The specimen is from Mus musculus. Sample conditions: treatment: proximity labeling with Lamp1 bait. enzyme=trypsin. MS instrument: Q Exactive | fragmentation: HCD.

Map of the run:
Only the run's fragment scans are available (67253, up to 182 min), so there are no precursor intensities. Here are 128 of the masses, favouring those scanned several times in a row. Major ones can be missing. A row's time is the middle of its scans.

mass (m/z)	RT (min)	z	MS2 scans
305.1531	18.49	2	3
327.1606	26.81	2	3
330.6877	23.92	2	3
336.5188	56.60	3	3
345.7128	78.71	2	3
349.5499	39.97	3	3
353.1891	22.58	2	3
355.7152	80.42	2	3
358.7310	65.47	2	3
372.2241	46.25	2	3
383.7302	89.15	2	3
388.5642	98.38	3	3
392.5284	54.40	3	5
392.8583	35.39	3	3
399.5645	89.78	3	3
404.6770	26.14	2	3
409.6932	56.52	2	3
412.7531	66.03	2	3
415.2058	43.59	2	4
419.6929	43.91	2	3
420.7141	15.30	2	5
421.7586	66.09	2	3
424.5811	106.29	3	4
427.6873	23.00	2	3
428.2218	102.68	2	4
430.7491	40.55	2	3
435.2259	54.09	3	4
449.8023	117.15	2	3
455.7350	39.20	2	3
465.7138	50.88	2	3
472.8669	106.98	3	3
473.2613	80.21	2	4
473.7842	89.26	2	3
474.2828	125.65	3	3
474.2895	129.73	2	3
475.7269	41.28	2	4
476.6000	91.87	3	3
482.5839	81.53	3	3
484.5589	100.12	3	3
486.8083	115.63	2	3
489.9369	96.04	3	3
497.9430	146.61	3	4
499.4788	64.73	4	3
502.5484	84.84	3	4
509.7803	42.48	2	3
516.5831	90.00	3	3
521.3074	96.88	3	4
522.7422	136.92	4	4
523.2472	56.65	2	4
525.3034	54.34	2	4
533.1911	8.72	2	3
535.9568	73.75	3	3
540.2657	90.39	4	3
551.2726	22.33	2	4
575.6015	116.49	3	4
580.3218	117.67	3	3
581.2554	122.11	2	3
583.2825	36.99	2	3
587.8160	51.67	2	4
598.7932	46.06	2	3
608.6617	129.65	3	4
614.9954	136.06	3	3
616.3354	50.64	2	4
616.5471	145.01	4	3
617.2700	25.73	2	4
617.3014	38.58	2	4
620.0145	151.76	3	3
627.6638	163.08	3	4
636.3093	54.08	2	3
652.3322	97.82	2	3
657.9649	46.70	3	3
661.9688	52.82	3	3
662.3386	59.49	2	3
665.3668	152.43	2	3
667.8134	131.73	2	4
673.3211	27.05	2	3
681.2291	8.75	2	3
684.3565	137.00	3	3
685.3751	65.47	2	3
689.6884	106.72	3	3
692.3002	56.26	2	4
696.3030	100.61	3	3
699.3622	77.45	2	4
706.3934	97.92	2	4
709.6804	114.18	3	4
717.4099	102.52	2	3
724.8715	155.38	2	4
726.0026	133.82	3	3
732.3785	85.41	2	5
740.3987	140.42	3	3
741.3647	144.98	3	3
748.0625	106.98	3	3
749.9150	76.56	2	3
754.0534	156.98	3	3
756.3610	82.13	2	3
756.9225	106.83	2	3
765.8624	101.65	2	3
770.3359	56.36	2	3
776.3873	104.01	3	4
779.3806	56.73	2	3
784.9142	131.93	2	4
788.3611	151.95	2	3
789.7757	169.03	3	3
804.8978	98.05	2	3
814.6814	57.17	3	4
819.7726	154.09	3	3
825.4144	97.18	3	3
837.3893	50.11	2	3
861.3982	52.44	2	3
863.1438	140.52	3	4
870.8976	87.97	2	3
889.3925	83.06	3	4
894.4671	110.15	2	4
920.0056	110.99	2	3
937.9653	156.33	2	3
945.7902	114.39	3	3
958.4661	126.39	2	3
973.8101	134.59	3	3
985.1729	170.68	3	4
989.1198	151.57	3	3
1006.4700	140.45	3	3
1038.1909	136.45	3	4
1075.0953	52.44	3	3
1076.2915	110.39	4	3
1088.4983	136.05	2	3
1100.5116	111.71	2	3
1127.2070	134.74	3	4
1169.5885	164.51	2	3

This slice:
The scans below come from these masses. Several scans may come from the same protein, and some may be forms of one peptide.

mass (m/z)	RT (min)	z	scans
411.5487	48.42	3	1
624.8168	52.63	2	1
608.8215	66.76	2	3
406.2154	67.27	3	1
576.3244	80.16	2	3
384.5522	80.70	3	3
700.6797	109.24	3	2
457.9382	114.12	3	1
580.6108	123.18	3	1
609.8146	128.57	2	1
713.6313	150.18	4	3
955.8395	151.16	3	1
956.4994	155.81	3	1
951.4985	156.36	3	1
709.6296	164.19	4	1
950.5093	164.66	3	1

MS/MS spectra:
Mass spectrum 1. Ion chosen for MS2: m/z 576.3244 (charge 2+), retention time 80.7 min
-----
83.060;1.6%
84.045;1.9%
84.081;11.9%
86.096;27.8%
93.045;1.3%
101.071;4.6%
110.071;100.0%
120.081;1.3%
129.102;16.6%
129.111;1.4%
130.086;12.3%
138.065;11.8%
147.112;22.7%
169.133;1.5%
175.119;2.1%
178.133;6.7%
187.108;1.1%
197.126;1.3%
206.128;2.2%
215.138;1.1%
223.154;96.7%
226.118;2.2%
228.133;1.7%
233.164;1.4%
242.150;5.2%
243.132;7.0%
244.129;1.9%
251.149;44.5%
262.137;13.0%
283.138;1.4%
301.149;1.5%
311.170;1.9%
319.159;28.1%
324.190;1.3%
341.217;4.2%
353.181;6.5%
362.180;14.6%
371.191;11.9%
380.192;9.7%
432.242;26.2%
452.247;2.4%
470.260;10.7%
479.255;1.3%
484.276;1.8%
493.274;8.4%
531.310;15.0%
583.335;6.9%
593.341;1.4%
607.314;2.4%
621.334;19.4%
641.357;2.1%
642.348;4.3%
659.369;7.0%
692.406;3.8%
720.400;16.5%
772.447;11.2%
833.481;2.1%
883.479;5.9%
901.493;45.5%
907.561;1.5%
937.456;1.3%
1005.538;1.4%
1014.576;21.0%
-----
Annotation: 147.112 y1 | 262.137 y2 | 319.159 y3 | 432.242 y4 | 531.310 y5 | 659.369 y6 | 772.447 y7 | 901.493 y8 | 1014.576 y9 | 251.149 b2 | 380.192 b3 | 493.274 b4 | 621.334 b5 | 311.170 b5²⁺ | 720.400 b6 | 833.481 b7 | 1005.538 b9 | 129.102 y1-H2O | 130.086 y1-NH3 | 244.129 y2-H2O | 301.149 y3-H2O | 641.357 y6-H2O | 642.348 y6-NH3 | 883.479 y8-H2O | 362.180 b3-H2O | 223.154 a2 | 593.341 a5 | 692.406 a6 | 215.138 internal-IE-CO | 228.133 internal-QV | 242.150 internal-IQ | 243.132 internal-IE | 341.217 internal-IQV | 353.181 internal-EIQ-H2O | 371.191 internal-EIQ | 470.260 internal-EIQV | 484.276 internal-IEIQ | 84.045 immonium E-H2O | 84.081 immonium K-NH3 | 86.096 immonium L/I | 101.071 immonium Q | 110.071 immonium H
Putative IDs:
#1 HIEIQVLGDK (99%)
Source protein: Propionyl-CoA carboxylase alpha chain, mitochondrial (Pcca, Q91ZA3)

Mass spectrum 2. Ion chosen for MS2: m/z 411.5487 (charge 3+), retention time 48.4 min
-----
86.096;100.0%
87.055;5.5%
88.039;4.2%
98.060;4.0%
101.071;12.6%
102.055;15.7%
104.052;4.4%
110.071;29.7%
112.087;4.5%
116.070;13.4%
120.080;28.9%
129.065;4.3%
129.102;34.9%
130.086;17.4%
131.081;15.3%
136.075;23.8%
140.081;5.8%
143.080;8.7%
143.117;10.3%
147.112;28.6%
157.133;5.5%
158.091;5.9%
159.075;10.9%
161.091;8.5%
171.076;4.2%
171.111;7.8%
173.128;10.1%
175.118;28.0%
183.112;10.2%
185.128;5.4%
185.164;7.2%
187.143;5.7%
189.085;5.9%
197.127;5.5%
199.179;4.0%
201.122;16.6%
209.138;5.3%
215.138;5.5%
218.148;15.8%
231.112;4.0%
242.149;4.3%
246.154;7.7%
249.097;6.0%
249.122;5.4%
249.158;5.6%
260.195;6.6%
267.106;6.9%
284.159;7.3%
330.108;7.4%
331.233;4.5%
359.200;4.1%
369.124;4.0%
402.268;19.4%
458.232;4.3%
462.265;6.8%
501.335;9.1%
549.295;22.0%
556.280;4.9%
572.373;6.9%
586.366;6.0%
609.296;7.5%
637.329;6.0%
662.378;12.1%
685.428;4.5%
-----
Annotation: 147.112 y1 | 218.148 y2 | 331.233 y3 | 402.268 y4 | 501.335 y5 | 572.373 y6 | 129.102 y1-H2O | 130.086 y1-NH3 | 201.122 y2-NH3 | 330.108 b3-NH3 | 101.071 a1 | 242.149 internal-AVA | 86.096 immonium L/I | 102.055 immonium E | 104.052 immonium M
Putative IDs:
#1 QAM(ox)GEQAVALAK (99%)
Source protein: Propionyl-CoA carboxylase alpha chain, mitochondrial (Pcca, Q91ZA3)

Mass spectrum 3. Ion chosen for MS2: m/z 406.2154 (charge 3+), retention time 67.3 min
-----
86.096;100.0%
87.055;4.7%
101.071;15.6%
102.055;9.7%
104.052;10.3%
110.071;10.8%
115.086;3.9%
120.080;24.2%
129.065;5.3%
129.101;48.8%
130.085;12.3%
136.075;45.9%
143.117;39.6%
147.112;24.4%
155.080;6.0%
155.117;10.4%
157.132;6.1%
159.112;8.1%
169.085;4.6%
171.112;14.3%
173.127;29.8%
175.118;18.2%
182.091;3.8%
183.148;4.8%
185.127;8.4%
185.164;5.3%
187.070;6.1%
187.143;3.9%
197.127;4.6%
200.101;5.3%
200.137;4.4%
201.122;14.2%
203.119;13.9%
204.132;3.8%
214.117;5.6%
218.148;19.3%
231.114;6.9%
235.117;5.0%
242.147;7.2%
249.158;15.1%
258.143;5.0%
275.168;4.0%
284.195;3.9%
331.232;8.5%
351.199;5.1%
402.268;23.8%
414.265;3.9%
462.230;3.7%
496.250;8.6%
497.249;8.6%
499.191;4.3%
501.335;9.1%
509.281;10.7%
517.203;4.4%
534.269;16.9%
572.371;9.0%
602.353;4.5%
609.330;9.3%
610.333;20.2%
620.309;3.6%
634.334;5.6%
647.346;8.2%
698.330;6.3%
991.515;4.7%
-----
Against scan 2, this peptide measures about 16.00 Da lighter. The peaks in common include scan 2's y1, y2, y3, y4, y5 and y6.
Annotation: 147.112 y1 | 218.148 y2 | 331.232 y3 | 402.268 y4 | 501.335 y5 | 572.371 y6 | 200.101 b2 | 517.203 b5 | 129.101 y1-H2O | 130.085 y1-NH3 | 200.137 y2-H2O | 201.122 y2-NH3 | 182.091 b2-H2O | 499.191 b5-H2O | 101.071 a1 | 242.147 internal-AVA | 284.195 internal-VAL | 86.096 immonium L/I | 102.055 immonium E | 104.052 immonium M
Putative IDs:
#1 QAMGEQAVALAK (99%)
Source protein: Propionyl-CoA carboxylase alpha chain, mitochondrial (Pcca, Q91ZA3)

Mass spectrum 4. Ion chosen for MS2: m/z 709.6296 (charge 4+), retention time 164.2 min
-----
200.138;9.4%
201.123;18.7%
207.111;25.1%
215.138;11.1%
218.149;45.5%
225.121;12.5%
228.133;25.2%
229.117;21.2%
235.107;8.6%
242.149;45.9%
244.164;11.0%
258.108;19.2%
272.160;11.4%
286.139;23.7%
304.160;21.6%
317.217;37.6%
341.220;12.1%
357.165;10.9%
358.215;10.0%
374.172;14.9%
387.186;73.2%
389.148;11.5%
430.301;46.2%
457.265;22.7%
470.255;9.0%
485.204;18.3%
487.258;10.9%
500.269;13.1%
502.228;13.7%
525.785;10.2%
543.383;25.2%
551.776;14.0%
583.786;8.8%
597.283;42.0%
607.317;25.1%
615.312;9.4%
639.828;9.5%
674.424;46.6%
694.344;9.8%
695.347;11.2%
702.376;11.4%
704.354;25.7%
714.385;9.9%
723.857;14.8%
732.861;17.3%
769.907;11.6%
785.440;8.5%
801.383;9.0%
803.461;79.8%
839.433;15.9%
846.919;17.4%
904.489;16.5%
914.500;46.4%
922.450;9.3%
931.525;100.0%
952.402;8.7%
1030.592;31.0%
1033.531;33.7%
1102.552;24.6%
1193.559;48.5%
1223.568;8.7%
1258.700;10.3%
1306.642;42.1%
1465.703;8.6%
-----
Annotation: 218.149 y2 | 317.217 y3 | 430.301 y4 | 543.383 y5 | 674.424 y6 | 803.461 y7 | 931.525 y8 | 1030.592 y9 | 1258.700 y11 | 242.149 b2 | 341.220 b3 | 470.255 b4 | 607.317 b5 | 304.160 b5²⁺ | 904.489 b8 | 1033.531 b9 | 1193.559 b10 | 597.283 b10²⁺ | 1306.642 b11 | 704.354 b12²⁺ | 732.861 b13²⁺ | 846.919 b15²⁺ | 200.138 y2-H2O | 201.123 y2-NH3 | 914.500 y8-NH3 | 457.265 y8-H2O²⁺ | 225.121 b2-NH3 | 695.347 b12-H2O²⁺ | 723.857 b13-H2O²⁺ | 215.138 internal-IT | 228.133 internal-QV | 229.117 internal-VE | 258.108 internal-QE | 272.160 internal-ITG | 286.139 internal-GLD | 358.215 internal-MIL | 374.172 internal-EMI | 387.186 internal-TGLD | 389.148 internal-QEM | 487.258 internal-EMIL | 502.228 internal-QEMI
Putative IDs:
#1 LQVEHPVTEC(cam)ITGLDLVQEMILVAK (99%)
Source protein: Propionyl-CoA carboxylase alpha chain, mitochondrial (Pcca, Q91ZA3)

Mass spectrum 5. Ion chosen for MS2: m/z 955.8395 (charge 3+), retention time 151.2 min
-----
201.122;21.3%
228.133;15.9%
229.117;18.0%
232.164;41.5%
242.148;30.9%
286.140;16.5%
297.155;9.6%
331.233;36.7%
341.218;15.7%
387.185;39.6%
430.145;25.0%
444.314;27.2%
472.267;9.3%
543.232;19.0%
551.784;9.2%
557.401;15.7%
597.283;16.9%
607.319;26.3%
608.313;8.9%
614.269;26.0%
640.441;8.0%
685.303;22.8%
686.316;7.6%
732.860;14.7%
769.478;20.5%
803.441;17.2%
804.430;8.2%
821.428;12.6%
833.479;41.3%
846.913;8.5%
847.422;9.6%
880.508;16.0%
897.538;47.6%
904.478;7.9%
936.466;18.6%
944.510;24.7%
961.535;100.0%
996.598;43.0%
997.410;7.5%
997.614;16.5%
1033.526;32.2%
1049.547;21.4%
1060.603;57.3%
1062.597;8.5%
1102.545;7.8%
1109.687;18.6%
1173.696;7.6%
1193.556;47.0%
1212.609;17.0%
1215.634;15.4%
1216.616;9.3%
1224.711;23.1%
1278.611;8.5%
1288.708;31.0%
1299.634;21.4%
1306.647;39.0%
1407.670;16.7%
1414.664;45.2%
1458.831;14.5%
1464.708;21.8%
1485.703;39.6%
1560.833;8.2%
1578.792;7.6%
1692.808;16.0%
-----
Annotation: nothing assigned
Putative IDs: unidentified

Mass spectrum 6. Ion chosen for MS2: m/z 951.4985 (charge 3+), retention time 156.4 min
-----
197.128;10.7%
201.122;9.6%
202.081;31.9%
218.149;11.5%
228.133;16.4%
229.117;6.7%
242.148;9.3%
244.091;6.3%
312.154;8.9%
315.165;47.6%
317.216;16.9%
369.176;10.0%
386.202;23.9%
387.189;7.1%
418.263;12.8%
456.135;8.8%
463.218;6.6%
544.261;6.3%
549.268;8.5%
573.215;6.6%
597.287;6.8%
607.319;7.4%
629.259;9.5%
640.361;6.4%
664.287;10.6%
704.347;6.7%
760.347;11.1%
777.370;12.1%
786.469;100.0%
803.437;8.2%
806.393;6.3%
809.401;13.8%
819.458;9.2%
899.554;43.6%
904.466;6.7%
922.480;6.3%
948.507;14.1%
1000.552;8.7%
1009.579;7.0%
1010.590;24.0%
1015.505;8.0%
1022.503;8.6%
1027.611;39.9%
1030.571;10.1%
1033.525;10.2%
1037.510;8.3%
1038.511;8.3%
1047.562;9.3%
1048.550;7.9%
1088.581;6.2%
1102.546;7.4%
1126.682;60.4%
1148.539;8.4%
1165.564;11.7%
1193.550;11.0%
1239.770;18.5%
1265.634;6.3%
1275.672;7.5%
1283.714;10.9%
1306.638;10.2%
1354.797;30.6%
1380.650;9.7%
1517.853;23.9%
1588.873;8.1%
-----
Compared with scan 4, this peptide measures about 16.98 Da heavier. The peaks in common include scan 4's b5, b9, b10, b10²⁺, b11, b12²⁺, y2 and y3. Shifted by that mass: that scan's y8 to 948.507, y9 to 1047.562, y11 to 1275.672.
Annotation: 218.149 y2 | 317.216 y3 | 819.458 y7 | 948.507 y8 | 1047.562 y9 | 1275.672 y11 | 242.148 b2 | 607.319 b5 | 803.437 b7 | 1033.525 b9 | 1193.550 b10 | 597.287 b10²⁺ | 1306.638 b11 | 704.347 b12²⁺ | 201.122 y2-NH3 | 1015.505 b9-H2O | 1165.564 a10
Putative IDs:
#1 LQVEHPVTEC(cam)ITGLDLVQ(deam)EM(ox)ILVAK (99%)
Source protein: Propionyl-CoA carboxylase alpha chain, mitochondrial (Pcca, Q91ZA3)

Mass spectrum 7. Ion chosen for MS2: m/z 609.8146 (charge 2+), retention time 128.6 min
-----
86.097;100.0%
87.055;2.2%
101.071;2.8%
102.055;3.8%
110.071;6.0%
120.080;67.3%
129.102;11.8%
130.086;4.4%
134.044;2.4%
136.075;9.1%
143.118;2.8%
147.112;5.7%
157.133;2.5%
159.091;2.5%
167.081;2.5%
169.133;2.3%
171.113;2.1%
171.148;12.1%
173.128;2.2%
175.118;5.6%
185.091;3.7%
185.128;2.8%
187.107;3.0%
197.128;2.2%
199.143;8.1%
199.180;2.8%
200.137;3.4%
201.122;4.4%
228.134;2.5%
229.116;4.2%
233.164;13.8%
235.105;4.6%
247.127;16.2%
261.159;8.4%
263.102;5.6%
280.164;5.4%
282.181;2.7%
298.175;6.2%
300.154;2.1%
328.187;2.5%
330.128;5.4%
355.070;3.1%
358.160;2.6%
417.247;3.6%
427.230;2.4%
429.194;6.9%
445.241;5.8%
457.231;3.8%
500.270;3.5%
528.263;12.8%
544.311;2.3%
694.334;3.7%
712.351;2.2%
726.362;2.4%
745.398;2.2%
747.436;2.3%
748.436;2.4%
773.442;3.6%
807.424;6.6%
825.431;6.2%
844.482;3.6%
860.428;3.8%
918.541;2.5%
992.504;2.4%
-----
Annotation: 134.044 y1 | 247.127 y2 | 199.143 b2 | 328.187 b3 | 457.231 b4 | 528.263 b5 | 712.351 b7 | 825.431 b8 | 229.116 y2-H2O | 694.334 b7-H2O | 807.424 b8-H2O | 171.148 a2 | 500.270 a5 | 167.081 internal-PS-H2O | 173.128 internal-SI-CO | 185.091 internal-PS | 201.122 internal-SI | 233.164 internal-IF-CO | 261.159 internal-IF | 280.164 internal-PSI-H2O | 298.175 internal-PSI | 330.128 internal-EEA | 358.160 internal-VEE | 429.194 internal-VEEA | 445.241 internal-PSIF | 86.097 immonium L/I | 102.055 immonium E | 120.080 immonium F
Putative IDs:
#1 VVEEAPSIFLD (99%)
Source protein: Propionyl-CoA carboxylase alpha chain, mitochondrial (Pcca, Q91ZA3)

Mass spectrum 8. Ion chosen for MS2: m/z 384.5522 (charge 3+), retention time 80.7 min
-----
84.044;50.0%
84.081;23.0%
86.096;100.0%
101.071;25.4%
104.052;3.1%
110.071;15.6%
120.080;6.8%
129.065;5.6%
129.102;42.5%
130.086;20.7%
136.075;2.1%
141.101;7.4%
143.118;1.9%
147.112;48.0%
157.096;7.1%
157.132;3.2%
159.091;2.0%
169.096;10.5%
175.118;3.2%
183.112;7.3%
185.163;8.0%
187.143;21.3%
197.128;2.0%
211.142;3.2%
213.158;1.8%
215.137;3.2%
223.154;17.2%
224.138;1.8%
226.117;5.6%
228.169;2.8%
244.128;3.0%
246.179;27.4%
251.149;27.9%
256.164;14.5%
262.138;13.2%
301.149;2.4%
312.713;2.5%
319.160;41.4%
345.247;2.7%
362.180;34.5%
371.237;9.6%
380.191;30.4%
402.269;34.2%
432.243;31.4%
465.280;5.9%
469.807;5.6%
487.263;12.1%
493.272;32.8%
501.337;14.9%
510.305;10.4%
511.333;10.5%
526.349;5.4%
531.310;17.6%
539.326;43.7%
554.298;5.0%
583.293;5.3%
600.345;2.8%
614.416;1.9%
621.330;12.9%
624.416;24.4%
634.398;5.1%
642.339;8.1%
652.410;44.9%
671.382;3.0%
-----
Same neutral mass as scan 1, in a different charge state and at about the same time. Shared peaks include scan 1's b3, b4, b5, y1, y2, y3, y4 and y5.
Annotation: 147.112 y1 | 262.138 y2 | 319.160 y3 | 432.243 y4 | 531.310 y5 | 251.149 b2 | 380.191 b3 | 493.272 b4 | 621.330 b5 | 129.102 y1-H2O | 130.086 y1-NH3 | 244.128 y2-H2O | 301.149 y3-H2O | 642.339 y6-NH3 | 362.180 b3-H2O | 223.154 a2 | 465.280 a4 | 185.163 internal-VL-CO | 213.158 internal-VL | 84.044 immonium E-H2O | 84.081 immonium K-NH3 | 86.096 immonium L/I | 101.071 immonium Q | 110.071 immonium H
Putative IDs:
#1 HIEIQVLGDK (99%)
Source protein: Propionyl-CoA carboxylase alpha chain, mitochondrial (Pcca, Q91ZA3)
Probably co-isolated: TLRPALVGVVK, 3+, precursor 384.92. Ions: 215.137 b2 | 246.179 y2 | 345.247 y3 | 371.237 b3 | 402.269 y4 | 501.337 y5 | 539.326 b5 | 614.416 y6 | 652.410 b6

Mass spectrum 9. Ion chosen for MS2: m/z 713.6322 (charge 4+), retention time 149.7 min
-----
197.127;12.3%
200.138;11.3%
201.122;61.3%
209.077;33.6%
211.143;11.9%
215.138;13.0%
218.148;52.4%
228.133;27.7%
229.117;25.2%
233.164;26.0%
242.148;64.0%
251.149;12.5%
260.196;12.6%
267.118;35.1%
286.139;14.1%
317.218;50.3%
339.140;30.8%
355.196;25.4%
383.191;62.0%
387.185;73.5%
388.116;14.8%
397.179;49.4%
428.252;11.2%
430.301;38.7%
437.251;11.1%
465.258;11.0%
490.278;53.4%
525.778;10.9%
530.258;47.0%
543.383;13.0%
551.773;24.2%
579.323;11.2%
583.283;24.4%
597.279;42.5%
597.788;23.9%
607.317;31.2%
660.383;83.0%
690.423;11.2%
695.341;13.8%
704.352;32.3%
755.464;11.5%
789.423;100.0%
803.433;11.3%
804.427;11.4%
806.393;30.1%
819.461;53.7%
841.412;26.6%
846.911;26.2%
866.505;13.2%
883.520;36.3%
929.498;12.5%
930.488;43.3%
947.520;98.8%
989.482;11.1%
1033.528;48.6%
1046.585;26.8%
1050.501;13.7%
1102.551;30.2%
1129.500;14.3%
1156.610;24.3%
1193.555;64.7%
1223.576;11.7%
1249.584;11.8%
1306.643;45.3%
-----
Relative to scan 6, the neutral mass is about 0.97 Da lighter. Shared peaks include scan 6's b9, b10, b10²⁺, b11, b12²⁺, y2, y3 and y7. Shifted by that mass: that scan's y8 to 947.520, y9 to 1046.585.
Annotation: 218.148 y2 | 317.218 y3 | 430.301 y4 | 543.383 y5 | 690.423 y6 | 819.461 y7 | 947.520 y8 | 1046.585 y9 | 242.148 b2 | 607.317 b5 | 803.433 b7 | 1033.528 b9 | 1193.555 b10 | 597.279 b10²⁺ | 1306.643 b11 | 704.352 b12²⁺ | 846.911 b15²⁺ | 200.138 y2-H2O | 201.122 y2-NH3 | 755.464 y7-CH4SO | 883.520 y8-CH4SO | 929.498 y8-H2O | 930.488 y8-NH3 | 465.258 y8-H2O²⁺ | 695.341 b12-H2O²⁺ | 579.323 a5 | 197.127 internal-PV | 215.138 internal-IT | 228.133 internal-QV | 229.117 internal-VE | 286.139 internal-GLD | 387.185 internal-TGLD
Putative IDs:
#1 LQVEHPVTEC(cam)ITGLDLVQEM(ox)ILVAK (99%)
Source protein: Propionyl-CoA carboxylase alpha chain, mitochondrial (Pcca, Q91ZA3)
Probably co-isolated: SVHITFSSFENVEGLPAFR, 3+, precursor 713.03. Ions: 437.251 b4 | 490.278 y4 | 660.383 y6 | 789.423 y7 | 1249.584 b11

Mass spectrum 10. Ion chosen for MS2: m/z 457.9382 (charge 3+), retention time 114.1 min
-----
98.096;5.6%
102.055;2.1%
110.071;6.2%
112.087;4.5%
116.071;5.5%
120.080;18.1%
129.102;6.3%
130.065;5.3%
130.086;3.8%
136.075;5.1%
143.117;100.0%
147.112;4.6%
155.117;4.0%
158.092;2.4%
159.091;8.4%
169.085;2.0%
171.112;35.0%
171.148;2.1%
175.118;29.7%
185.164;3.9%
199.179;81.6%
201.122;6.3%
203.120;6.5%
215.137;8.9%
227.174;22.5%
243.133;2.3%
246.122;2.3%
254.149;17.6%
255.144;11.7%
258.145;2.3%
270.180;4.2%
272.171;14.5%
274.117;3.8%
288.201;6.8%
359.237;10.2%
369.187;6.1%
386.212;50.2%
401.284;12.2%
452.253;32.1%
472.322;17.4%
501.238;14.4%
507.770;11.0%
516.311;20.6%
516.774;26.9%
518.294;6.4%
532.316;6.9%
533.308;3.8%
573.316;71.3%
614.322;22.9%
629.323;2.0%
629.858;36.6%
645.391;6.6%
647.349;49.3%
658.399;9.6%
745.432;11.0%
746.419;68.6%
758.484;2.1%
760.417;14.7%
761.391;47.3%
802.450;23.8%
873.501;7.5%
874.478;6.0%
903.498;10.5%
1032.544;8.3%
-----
Annotation: 175.118 y1 | 272.171 y2 | 386.212 y3 | 501.238 y4 | 614.322 y5 | 761.391 y6 | 903.498 y7 | 452.253 y7²⁺ | 1032.544 y8 | 516.774 y8²⁺ | 573.316 y9²⁺ | 629.858 y10²⁺ | 227.174 b2 | 758.484 b6 | 158.092 y1-NH3 | 255.144 y2-NH3 | 369.187 y3-NH3 | 507.770 y8-H2O²⁺ | 199.179 a2 | 215.137 internal-IE-CO | 243.133 internal-IE | 518.294 internal-K(me)FID | 102.055 immonium E | 112.087 immonium R-NH3 | 120.080 immonium F
Putative IDs:
#1 LLIEK(me)FIDNPR (90%)
Source protein: Propionyl-CoA carboxylase alpha chain, mitochondrial (Pcca, Q91ZA3)

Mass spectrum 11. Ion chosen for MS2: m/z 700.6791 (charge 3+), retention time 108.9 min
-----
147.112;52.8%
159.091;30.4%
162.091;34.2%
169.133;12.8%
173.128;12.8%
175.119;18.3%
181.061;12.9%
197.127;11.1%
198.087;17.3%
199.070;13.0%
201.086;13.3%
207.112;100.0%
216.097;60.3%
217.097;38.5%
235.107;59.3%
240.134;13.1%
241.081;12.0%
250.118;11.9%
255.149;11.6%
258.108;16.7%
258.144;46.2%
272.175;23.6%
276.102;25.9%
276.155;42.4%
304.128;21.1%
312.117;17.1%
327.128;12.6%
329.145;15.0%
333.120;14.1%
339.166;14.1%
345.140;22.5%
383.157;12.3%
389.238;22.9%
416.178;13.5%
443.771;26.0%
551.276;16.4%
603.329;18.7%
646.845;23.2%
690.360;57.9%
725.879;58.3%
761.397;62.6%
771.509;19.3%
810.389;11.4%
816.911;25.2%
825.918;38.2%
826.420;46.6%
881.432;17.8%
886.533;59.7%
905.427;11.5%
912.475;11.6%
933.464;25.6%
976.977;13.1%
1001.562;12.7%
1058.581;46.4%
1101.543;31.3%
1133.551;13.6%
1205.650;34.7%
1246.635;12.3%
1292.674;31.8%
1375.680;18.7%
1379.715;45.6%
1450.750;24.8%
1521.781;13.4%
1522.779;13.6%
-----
Annotation: 147.112 y1 | 276.155 y2 | 389.238 y3 | 771.509 y6 | 886.533 y7 | 443.771 y7²⁺ | 1001.562 y8 | 1058.581 y9 | 1205.650 y10 | 603.329 y10²⁺ | 1292.674 y11 | 646.845 y11²⁺ | 1379.715 y12 | 690.360 y12²⁺ | 1450.750 y13 | 725.879 y13²⁺ | 1521.781 y14 | 761.397 y14²⁺ | 825.918 y15²⁺ | 933.464 y17²⁺ | 976.977 y18²⁺ | 235.107 b2 | 258.144 y2-H2O | 816.911 y15-H2O²⁺ | 881.432 y16-NH3²⁺ | 217.097 b2-H2O | 304.128 b3-H2O | 207.112 a2 | 198.087 internal-SQ-H2O | 201.086 internal-EA | 216.097 internal-SQ | 258.108 internal-QE | 327.128 internal-SQE-H2O | 329.145 internal-QEA | 345.140 internal-SQE | 416.178 internal-SQEA | 826.420 y15²⁺+i | 1522.779 y14+i
Putative IDs:
#1 FSSQEAASSFGDDRLLIEK (99%)
Source protein: Propionyl-CoA carboxylase alpha chain, mitochondrial (Pcca, Q91ZA3)

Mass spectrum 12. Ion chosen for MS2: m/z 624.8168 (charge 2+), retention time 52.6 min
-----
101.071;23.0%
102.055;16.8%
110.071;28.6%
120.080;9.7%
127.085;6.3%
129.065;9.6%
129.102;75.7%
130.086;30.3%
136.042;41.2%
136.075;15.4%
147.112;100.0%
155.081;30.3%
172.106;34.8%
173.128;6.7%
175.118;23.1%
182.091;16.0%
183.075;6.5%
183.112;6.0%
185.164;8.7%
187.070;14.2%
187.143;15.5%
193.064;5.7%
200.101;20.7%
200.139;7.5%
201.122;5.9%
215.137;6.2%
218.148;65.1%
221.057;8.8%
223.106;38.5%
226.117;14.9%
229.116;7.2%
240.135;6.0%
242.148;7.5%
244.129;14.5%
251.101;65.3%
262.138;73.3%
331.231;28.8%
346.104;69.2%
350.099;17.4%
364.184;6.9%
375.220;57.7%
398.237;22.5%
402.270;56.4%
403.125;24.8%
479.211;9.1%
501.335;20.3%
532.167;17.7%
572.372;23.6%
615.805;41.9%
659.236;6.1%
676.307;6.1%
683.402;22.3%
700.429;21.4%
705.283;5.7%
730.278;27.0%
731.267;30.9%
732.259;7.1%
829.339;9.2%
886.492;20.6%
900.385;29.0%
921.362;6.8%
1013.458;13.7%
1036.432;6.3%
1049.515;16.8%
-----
Against scan 3, the neutral mass is about 31.99 Da heavier. Shared peaks include scan 3's b2, y1, y2, y3, y4, y5 and y6.
Annotation: 147.112 y1 | 218.148 y2 | 331.231 y3 | 402.270 y4 | 501.335 y5 | 572.372 y6 | 700.429 y7 | 886.492 y9 | 1049.515 y10 | 200.101 b2 | 129.102 y1-H2O | 130.086 y1-NH3 | 200.139 y2-H2O | 201.122 y2-NH3 | 683.402 y7-NH3 | 182.091 b2-H2O | 183.075 b2-NH3 | 346.104 b3-NH3 | 403.125 b4-NH3 | 532.167 b5-NH3 | 659.236 b6-H2O | 730.278 b7-H2O | 731.267 b7-NH3 | 829.339 b8-H2O | 900.385 b9-H2O | 1013.458 b10-H2O | 101.071 a1 | 172.106 a2 | 615.805 parent-H2O²⁺ | 187.070 internal-GE | 193.064 internal-M(diox)G-CO | 221.057 internal-M(diox)G | 242.148 internal-AVA | 350.099 internal-M(diox)GE | 102.055 immonium E
Putative IDs:
#1 QAM(diox)GEQAVALAK (90%)
Source protein: Propionyl-CoA carboxylase alpha chain, mitochondrial (Pcca, Q91ZA3)

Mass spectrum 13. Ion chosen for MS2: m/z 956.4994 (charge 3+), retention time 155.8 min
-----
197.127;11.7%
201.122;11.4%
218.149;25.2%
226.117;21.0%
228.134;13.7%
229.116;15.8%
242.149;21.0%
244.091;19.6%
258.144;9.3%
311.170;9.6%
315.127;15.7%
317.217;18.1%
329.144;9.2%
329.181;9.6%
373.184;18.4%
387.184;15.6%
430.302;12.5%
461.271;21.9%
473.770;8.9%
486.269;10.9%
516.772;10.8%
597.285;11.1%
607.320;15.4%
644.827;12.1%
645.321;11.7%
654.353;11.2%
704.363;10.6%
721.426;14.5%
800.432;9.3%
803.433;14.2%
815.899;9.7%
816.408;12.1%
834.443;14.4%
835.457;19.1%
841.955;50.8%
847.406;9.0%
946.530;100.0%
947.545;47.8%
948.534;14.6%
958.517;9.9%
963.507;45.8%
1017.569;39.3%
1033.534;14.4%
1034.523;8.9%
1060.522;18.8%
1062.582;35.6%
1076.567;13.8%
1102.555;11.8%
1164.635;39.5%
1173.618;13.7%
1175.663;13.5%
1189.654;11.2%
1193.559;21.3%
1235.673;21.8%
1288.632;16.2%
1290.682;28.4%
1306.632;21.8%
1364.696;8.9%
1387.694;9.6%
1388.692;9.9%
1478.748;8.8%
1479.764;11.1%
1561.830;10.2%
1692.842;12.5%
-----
Relative to scan 4, this peptide measures about 31.99 Da heavier. Shared peaks include scan 4's b5, b9, b10, b10²⁺, b11, y2, y3 and y4. Moved by the same mass: scan 4's y7 to 835.457, y8 to 963.507, y9 to 1062.582, y11 to 1290.682.
Annotation: 218.149 y2 | 317.217 y3 | 430.302 y4 | 835.457 y7 | 963.507 y8 | 1062.582 y9 | 1175.663 y10 | 1290.682 y11 | 1561.830 y14 | 242.149 b2 | 607.320 b5 | 704.363 b6 | 803.433 b7 | 1033.534 b9 | 1193.559 b10 | 597.285 b10²⁺ | 1306.632 b11 | 1692.842 b15 | 201.122 y2-NH3 | 1288.632 b11-H2O | 644.827 b11-H2O²⁺ | 645.321 b11-NH3²⁺ | 387.184 internal-TGLD
Putative IDs:
#1 LQVEHPVTEC(cam)ITGLDLVQEM(diox)ILVAK (85%)
#2 other (15%)
Source protein: Propionyl-CoA carboxylase alpha chain, mitochondrial (Pcca, Q91ZA3)

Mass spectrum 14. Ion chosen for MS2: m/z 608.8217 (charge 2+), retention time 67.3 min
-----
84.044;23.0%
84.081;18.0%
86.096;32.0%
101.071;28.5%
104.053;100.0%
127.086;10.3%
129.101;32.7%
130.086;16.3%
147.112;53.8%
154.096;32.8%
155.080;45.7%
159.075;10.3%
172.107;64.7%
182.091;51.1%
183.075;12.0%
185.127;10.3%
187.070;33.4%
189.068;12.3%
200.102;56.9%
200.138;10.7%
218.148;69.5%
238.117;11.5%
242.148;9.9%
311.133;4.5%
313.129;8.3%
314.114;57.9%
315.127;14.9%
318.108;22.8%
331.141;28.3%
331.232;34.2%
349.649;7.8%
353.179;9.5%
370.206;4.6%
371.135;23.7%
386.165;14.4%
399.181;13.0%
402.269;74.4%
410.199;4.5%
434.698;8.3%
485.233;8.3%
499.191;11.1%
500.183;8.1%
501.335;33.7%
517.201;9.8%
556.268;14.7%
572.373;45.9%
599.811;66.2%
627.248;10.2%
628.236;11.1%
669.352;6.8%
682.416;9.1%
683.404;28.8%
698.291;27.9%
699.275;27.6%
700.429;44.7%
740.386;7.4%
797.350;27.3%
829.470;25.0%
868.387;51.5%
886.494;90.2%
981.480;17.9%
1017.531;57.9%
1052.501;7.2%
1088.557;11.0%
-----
The same neutral mass as scan 3, in a different charge state and at about the same time. Recurring here: scan 3's b2, b5, y1, y2, y3, y4, y5 and y6.
Annotation: 147.112 y1 | 218.148 y2 | 331.232 y3 | 402.269 y4 | 501.335 y5 | 572.373 y6 | 700.429 y7 | 829.470 y8 | 886.494 y9 | 1017.531 y10 | 200.102 b2 | 331.141 b3 | 517.201 b5 | 129.101 y1-H2O | 130.086 y1-NH3 | 200.138 y2-H2O | 683.404 y7-NH3 | 182.091 b2-H2O | 183.075 b2-NH3 | 313.129 b3-H2O | 314.114 b3-NH3 | 371.135 b4-NH3 | 499.191 b5-H2O | 500.183 b5-NH3 | 627.248 b6-H2O | 628.236 b6-NH3 | 698.291 b7-H2O | 699.275 b7-NH3 | 797.350 b8-H2O | 868.387 b9-H2O | 981.480 b10-H2O | 101.071 a1 | 172.107 a2 | 599.811 parent-H2O²⁺ | 159.075 internal-GE-CO | 185.127 internal-AL | 187.070 internal-GE | 189.068 internal-MG | 242.148 internal-AVA | 315.127 internal-GEQ | 318.108 internal-MGE | 370.206 internal-QAVA | 386.165 internal-GEQA | 84.044 immonium E-H2O | 84.081 immonium K-NH3 | 86.096 immonium L/I | 104.053 immonium M
Putative IDs:
#1 QAMGEQAVALAK (99%)
Source protein: Propionyl-CoA carboxylase alpha chain, mitochondrial (Pcca, Q91ZA3)

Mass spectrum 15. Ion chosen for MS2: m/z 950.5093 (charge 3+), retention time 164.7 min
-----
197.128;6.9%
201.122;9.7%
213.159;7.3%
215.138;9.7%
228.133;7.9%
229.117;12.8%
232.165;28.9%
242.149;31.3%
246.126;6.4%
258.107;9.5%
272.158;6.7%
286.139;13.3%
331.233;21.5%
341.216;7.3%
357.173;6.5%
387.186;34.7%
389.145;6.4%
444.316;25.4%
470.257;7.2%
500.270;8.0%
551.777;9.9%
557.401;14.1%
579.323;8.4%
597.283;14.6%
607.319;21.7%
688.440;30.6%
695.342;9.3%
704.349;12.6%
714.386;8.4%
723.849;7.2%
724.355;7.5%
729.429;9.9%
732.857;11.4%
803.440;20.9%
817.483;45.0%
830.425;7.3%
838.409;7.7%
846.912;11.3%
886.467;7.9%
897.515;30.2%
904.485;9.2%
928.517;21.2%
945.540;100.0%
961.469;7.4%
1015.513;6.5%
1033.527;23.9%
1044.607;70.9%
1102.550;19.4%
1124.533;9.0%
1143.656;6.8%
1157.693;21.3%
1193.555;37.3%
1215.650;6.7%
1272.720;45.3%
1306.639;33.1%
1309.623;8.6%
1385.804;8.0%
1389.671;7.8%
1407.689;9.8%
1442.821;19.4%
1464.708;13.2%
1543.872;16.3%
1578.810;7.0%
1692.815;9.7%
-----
Annotation: nothing assigned
Putative IDs: unassigned

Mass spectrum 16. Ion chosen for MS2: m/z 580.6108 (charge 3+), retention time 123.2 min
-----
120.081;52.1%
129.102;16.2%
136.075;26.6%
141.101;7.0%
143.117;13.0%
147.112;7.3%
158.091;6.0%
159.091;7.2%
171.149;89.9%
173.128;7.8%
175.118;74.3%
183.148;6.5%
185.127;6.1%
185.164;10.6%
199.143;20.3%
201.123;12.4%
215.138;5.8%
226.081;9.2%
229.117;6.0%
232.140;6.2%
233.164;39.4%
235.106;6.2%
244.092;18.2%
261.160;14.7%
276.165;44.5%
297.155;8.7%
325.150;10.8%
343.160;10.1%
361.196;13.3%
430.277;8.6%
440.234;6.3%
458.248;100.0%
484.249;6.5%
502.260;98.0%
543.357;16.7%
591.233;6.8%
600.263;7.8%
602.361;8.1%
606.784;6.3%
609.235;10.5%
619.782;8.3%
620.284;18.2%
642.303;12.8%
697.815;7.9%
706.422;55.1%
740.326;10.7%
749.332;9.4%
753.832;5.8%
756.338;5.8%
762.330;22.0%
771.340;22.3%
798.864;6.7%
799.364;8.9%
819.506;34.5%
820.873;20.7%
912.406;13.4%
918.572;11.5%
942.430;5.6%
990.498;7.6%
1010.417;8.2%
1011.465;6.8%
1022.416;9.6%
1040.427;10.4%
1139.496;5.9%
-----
Annotation: 175.118 y1 | 276.165 y2 | 502.260 y4 | 606.784 y10²⁺ | 642.303 y11²⁺ | 771.340 y13²⁺ | 820.873 y14²⁺ | 199.143 b2 | 158.091 y1-NH3 | 484.249 y4-H2O | 697.815 y12-H2O²⁺ | 762.330 y13-H2O²⁺ | 171.149 a2 | 173.128 internal-SI-CO | 201.123 internal-SI | 229.117 internal-VE | 233.164 internal-IF-CO | 261.160 internal-IF | 120.081 immonium F
Putative IDs:
#1 VVEEAPSIFLDPETR plus a calcium ion in place of two protons (+37.947 Da), site not determined (90%)
Source protein: Propionyl-CoA carboxylase alpha chain, mitochondrial (Pcca, Q91ZA3)

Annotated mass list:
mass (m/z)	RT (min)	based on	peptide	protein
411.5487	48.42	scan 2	QAM(ox)GEQAVALAK	Pcca
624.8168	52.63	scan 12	QAM(diox)GEQAVALAK	Pcca
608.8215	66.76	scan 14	QAMGEQAVALAK	Pcca
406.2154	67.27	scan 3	QAMGEQAVALAK	Pcca
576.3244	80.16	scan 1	HIEIQVLGDK	Pcca
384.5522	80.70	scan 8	HIEIQVLGDK	Pcca
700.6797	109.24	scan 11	FSSQEAASSFGDDRLLIEK	Pcca
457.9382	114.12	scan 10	LLIEK(me)FIDNPR	Pcca
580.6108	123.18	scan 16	VVEEAPSIFLDPETR plus a calcium ion in place of two protons (+37.947 Da), site not determined	Pcca
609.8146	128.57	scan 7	VVEEAPSIFLD	Pcca
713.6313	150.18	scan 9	LQVEHPVTEC(cam)ITGLDLVQEM(ox)ILVAK	Pcca
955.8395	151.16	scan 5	not assigned	-
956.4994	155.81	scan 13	LQVEHPVTEC(cam)ITGLDLVQEM(diox)ILVAK	Pcca
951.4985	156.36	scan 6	LQVEHPVTEC(cam)ITGLDLVQ(deam)EM(ox)ILVAK	Pcca
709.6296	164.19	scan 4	LQVEHPVTEC(cam)ITGLDLVQEMILVAK	Pcca
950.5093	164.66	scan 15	not assigned	-

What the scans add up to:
- Scans 1, 2, 3, 4, 6, 7, 8, 9, 10, 11, 12, 13, 14 and 16: 7 peptides of Propionyl-CoA carboxylase alpha chain, mitochondrial (Pcca, Q91ZA3). These scans cover residues 240-274, 295-321 and 350-374 of its 724 residues.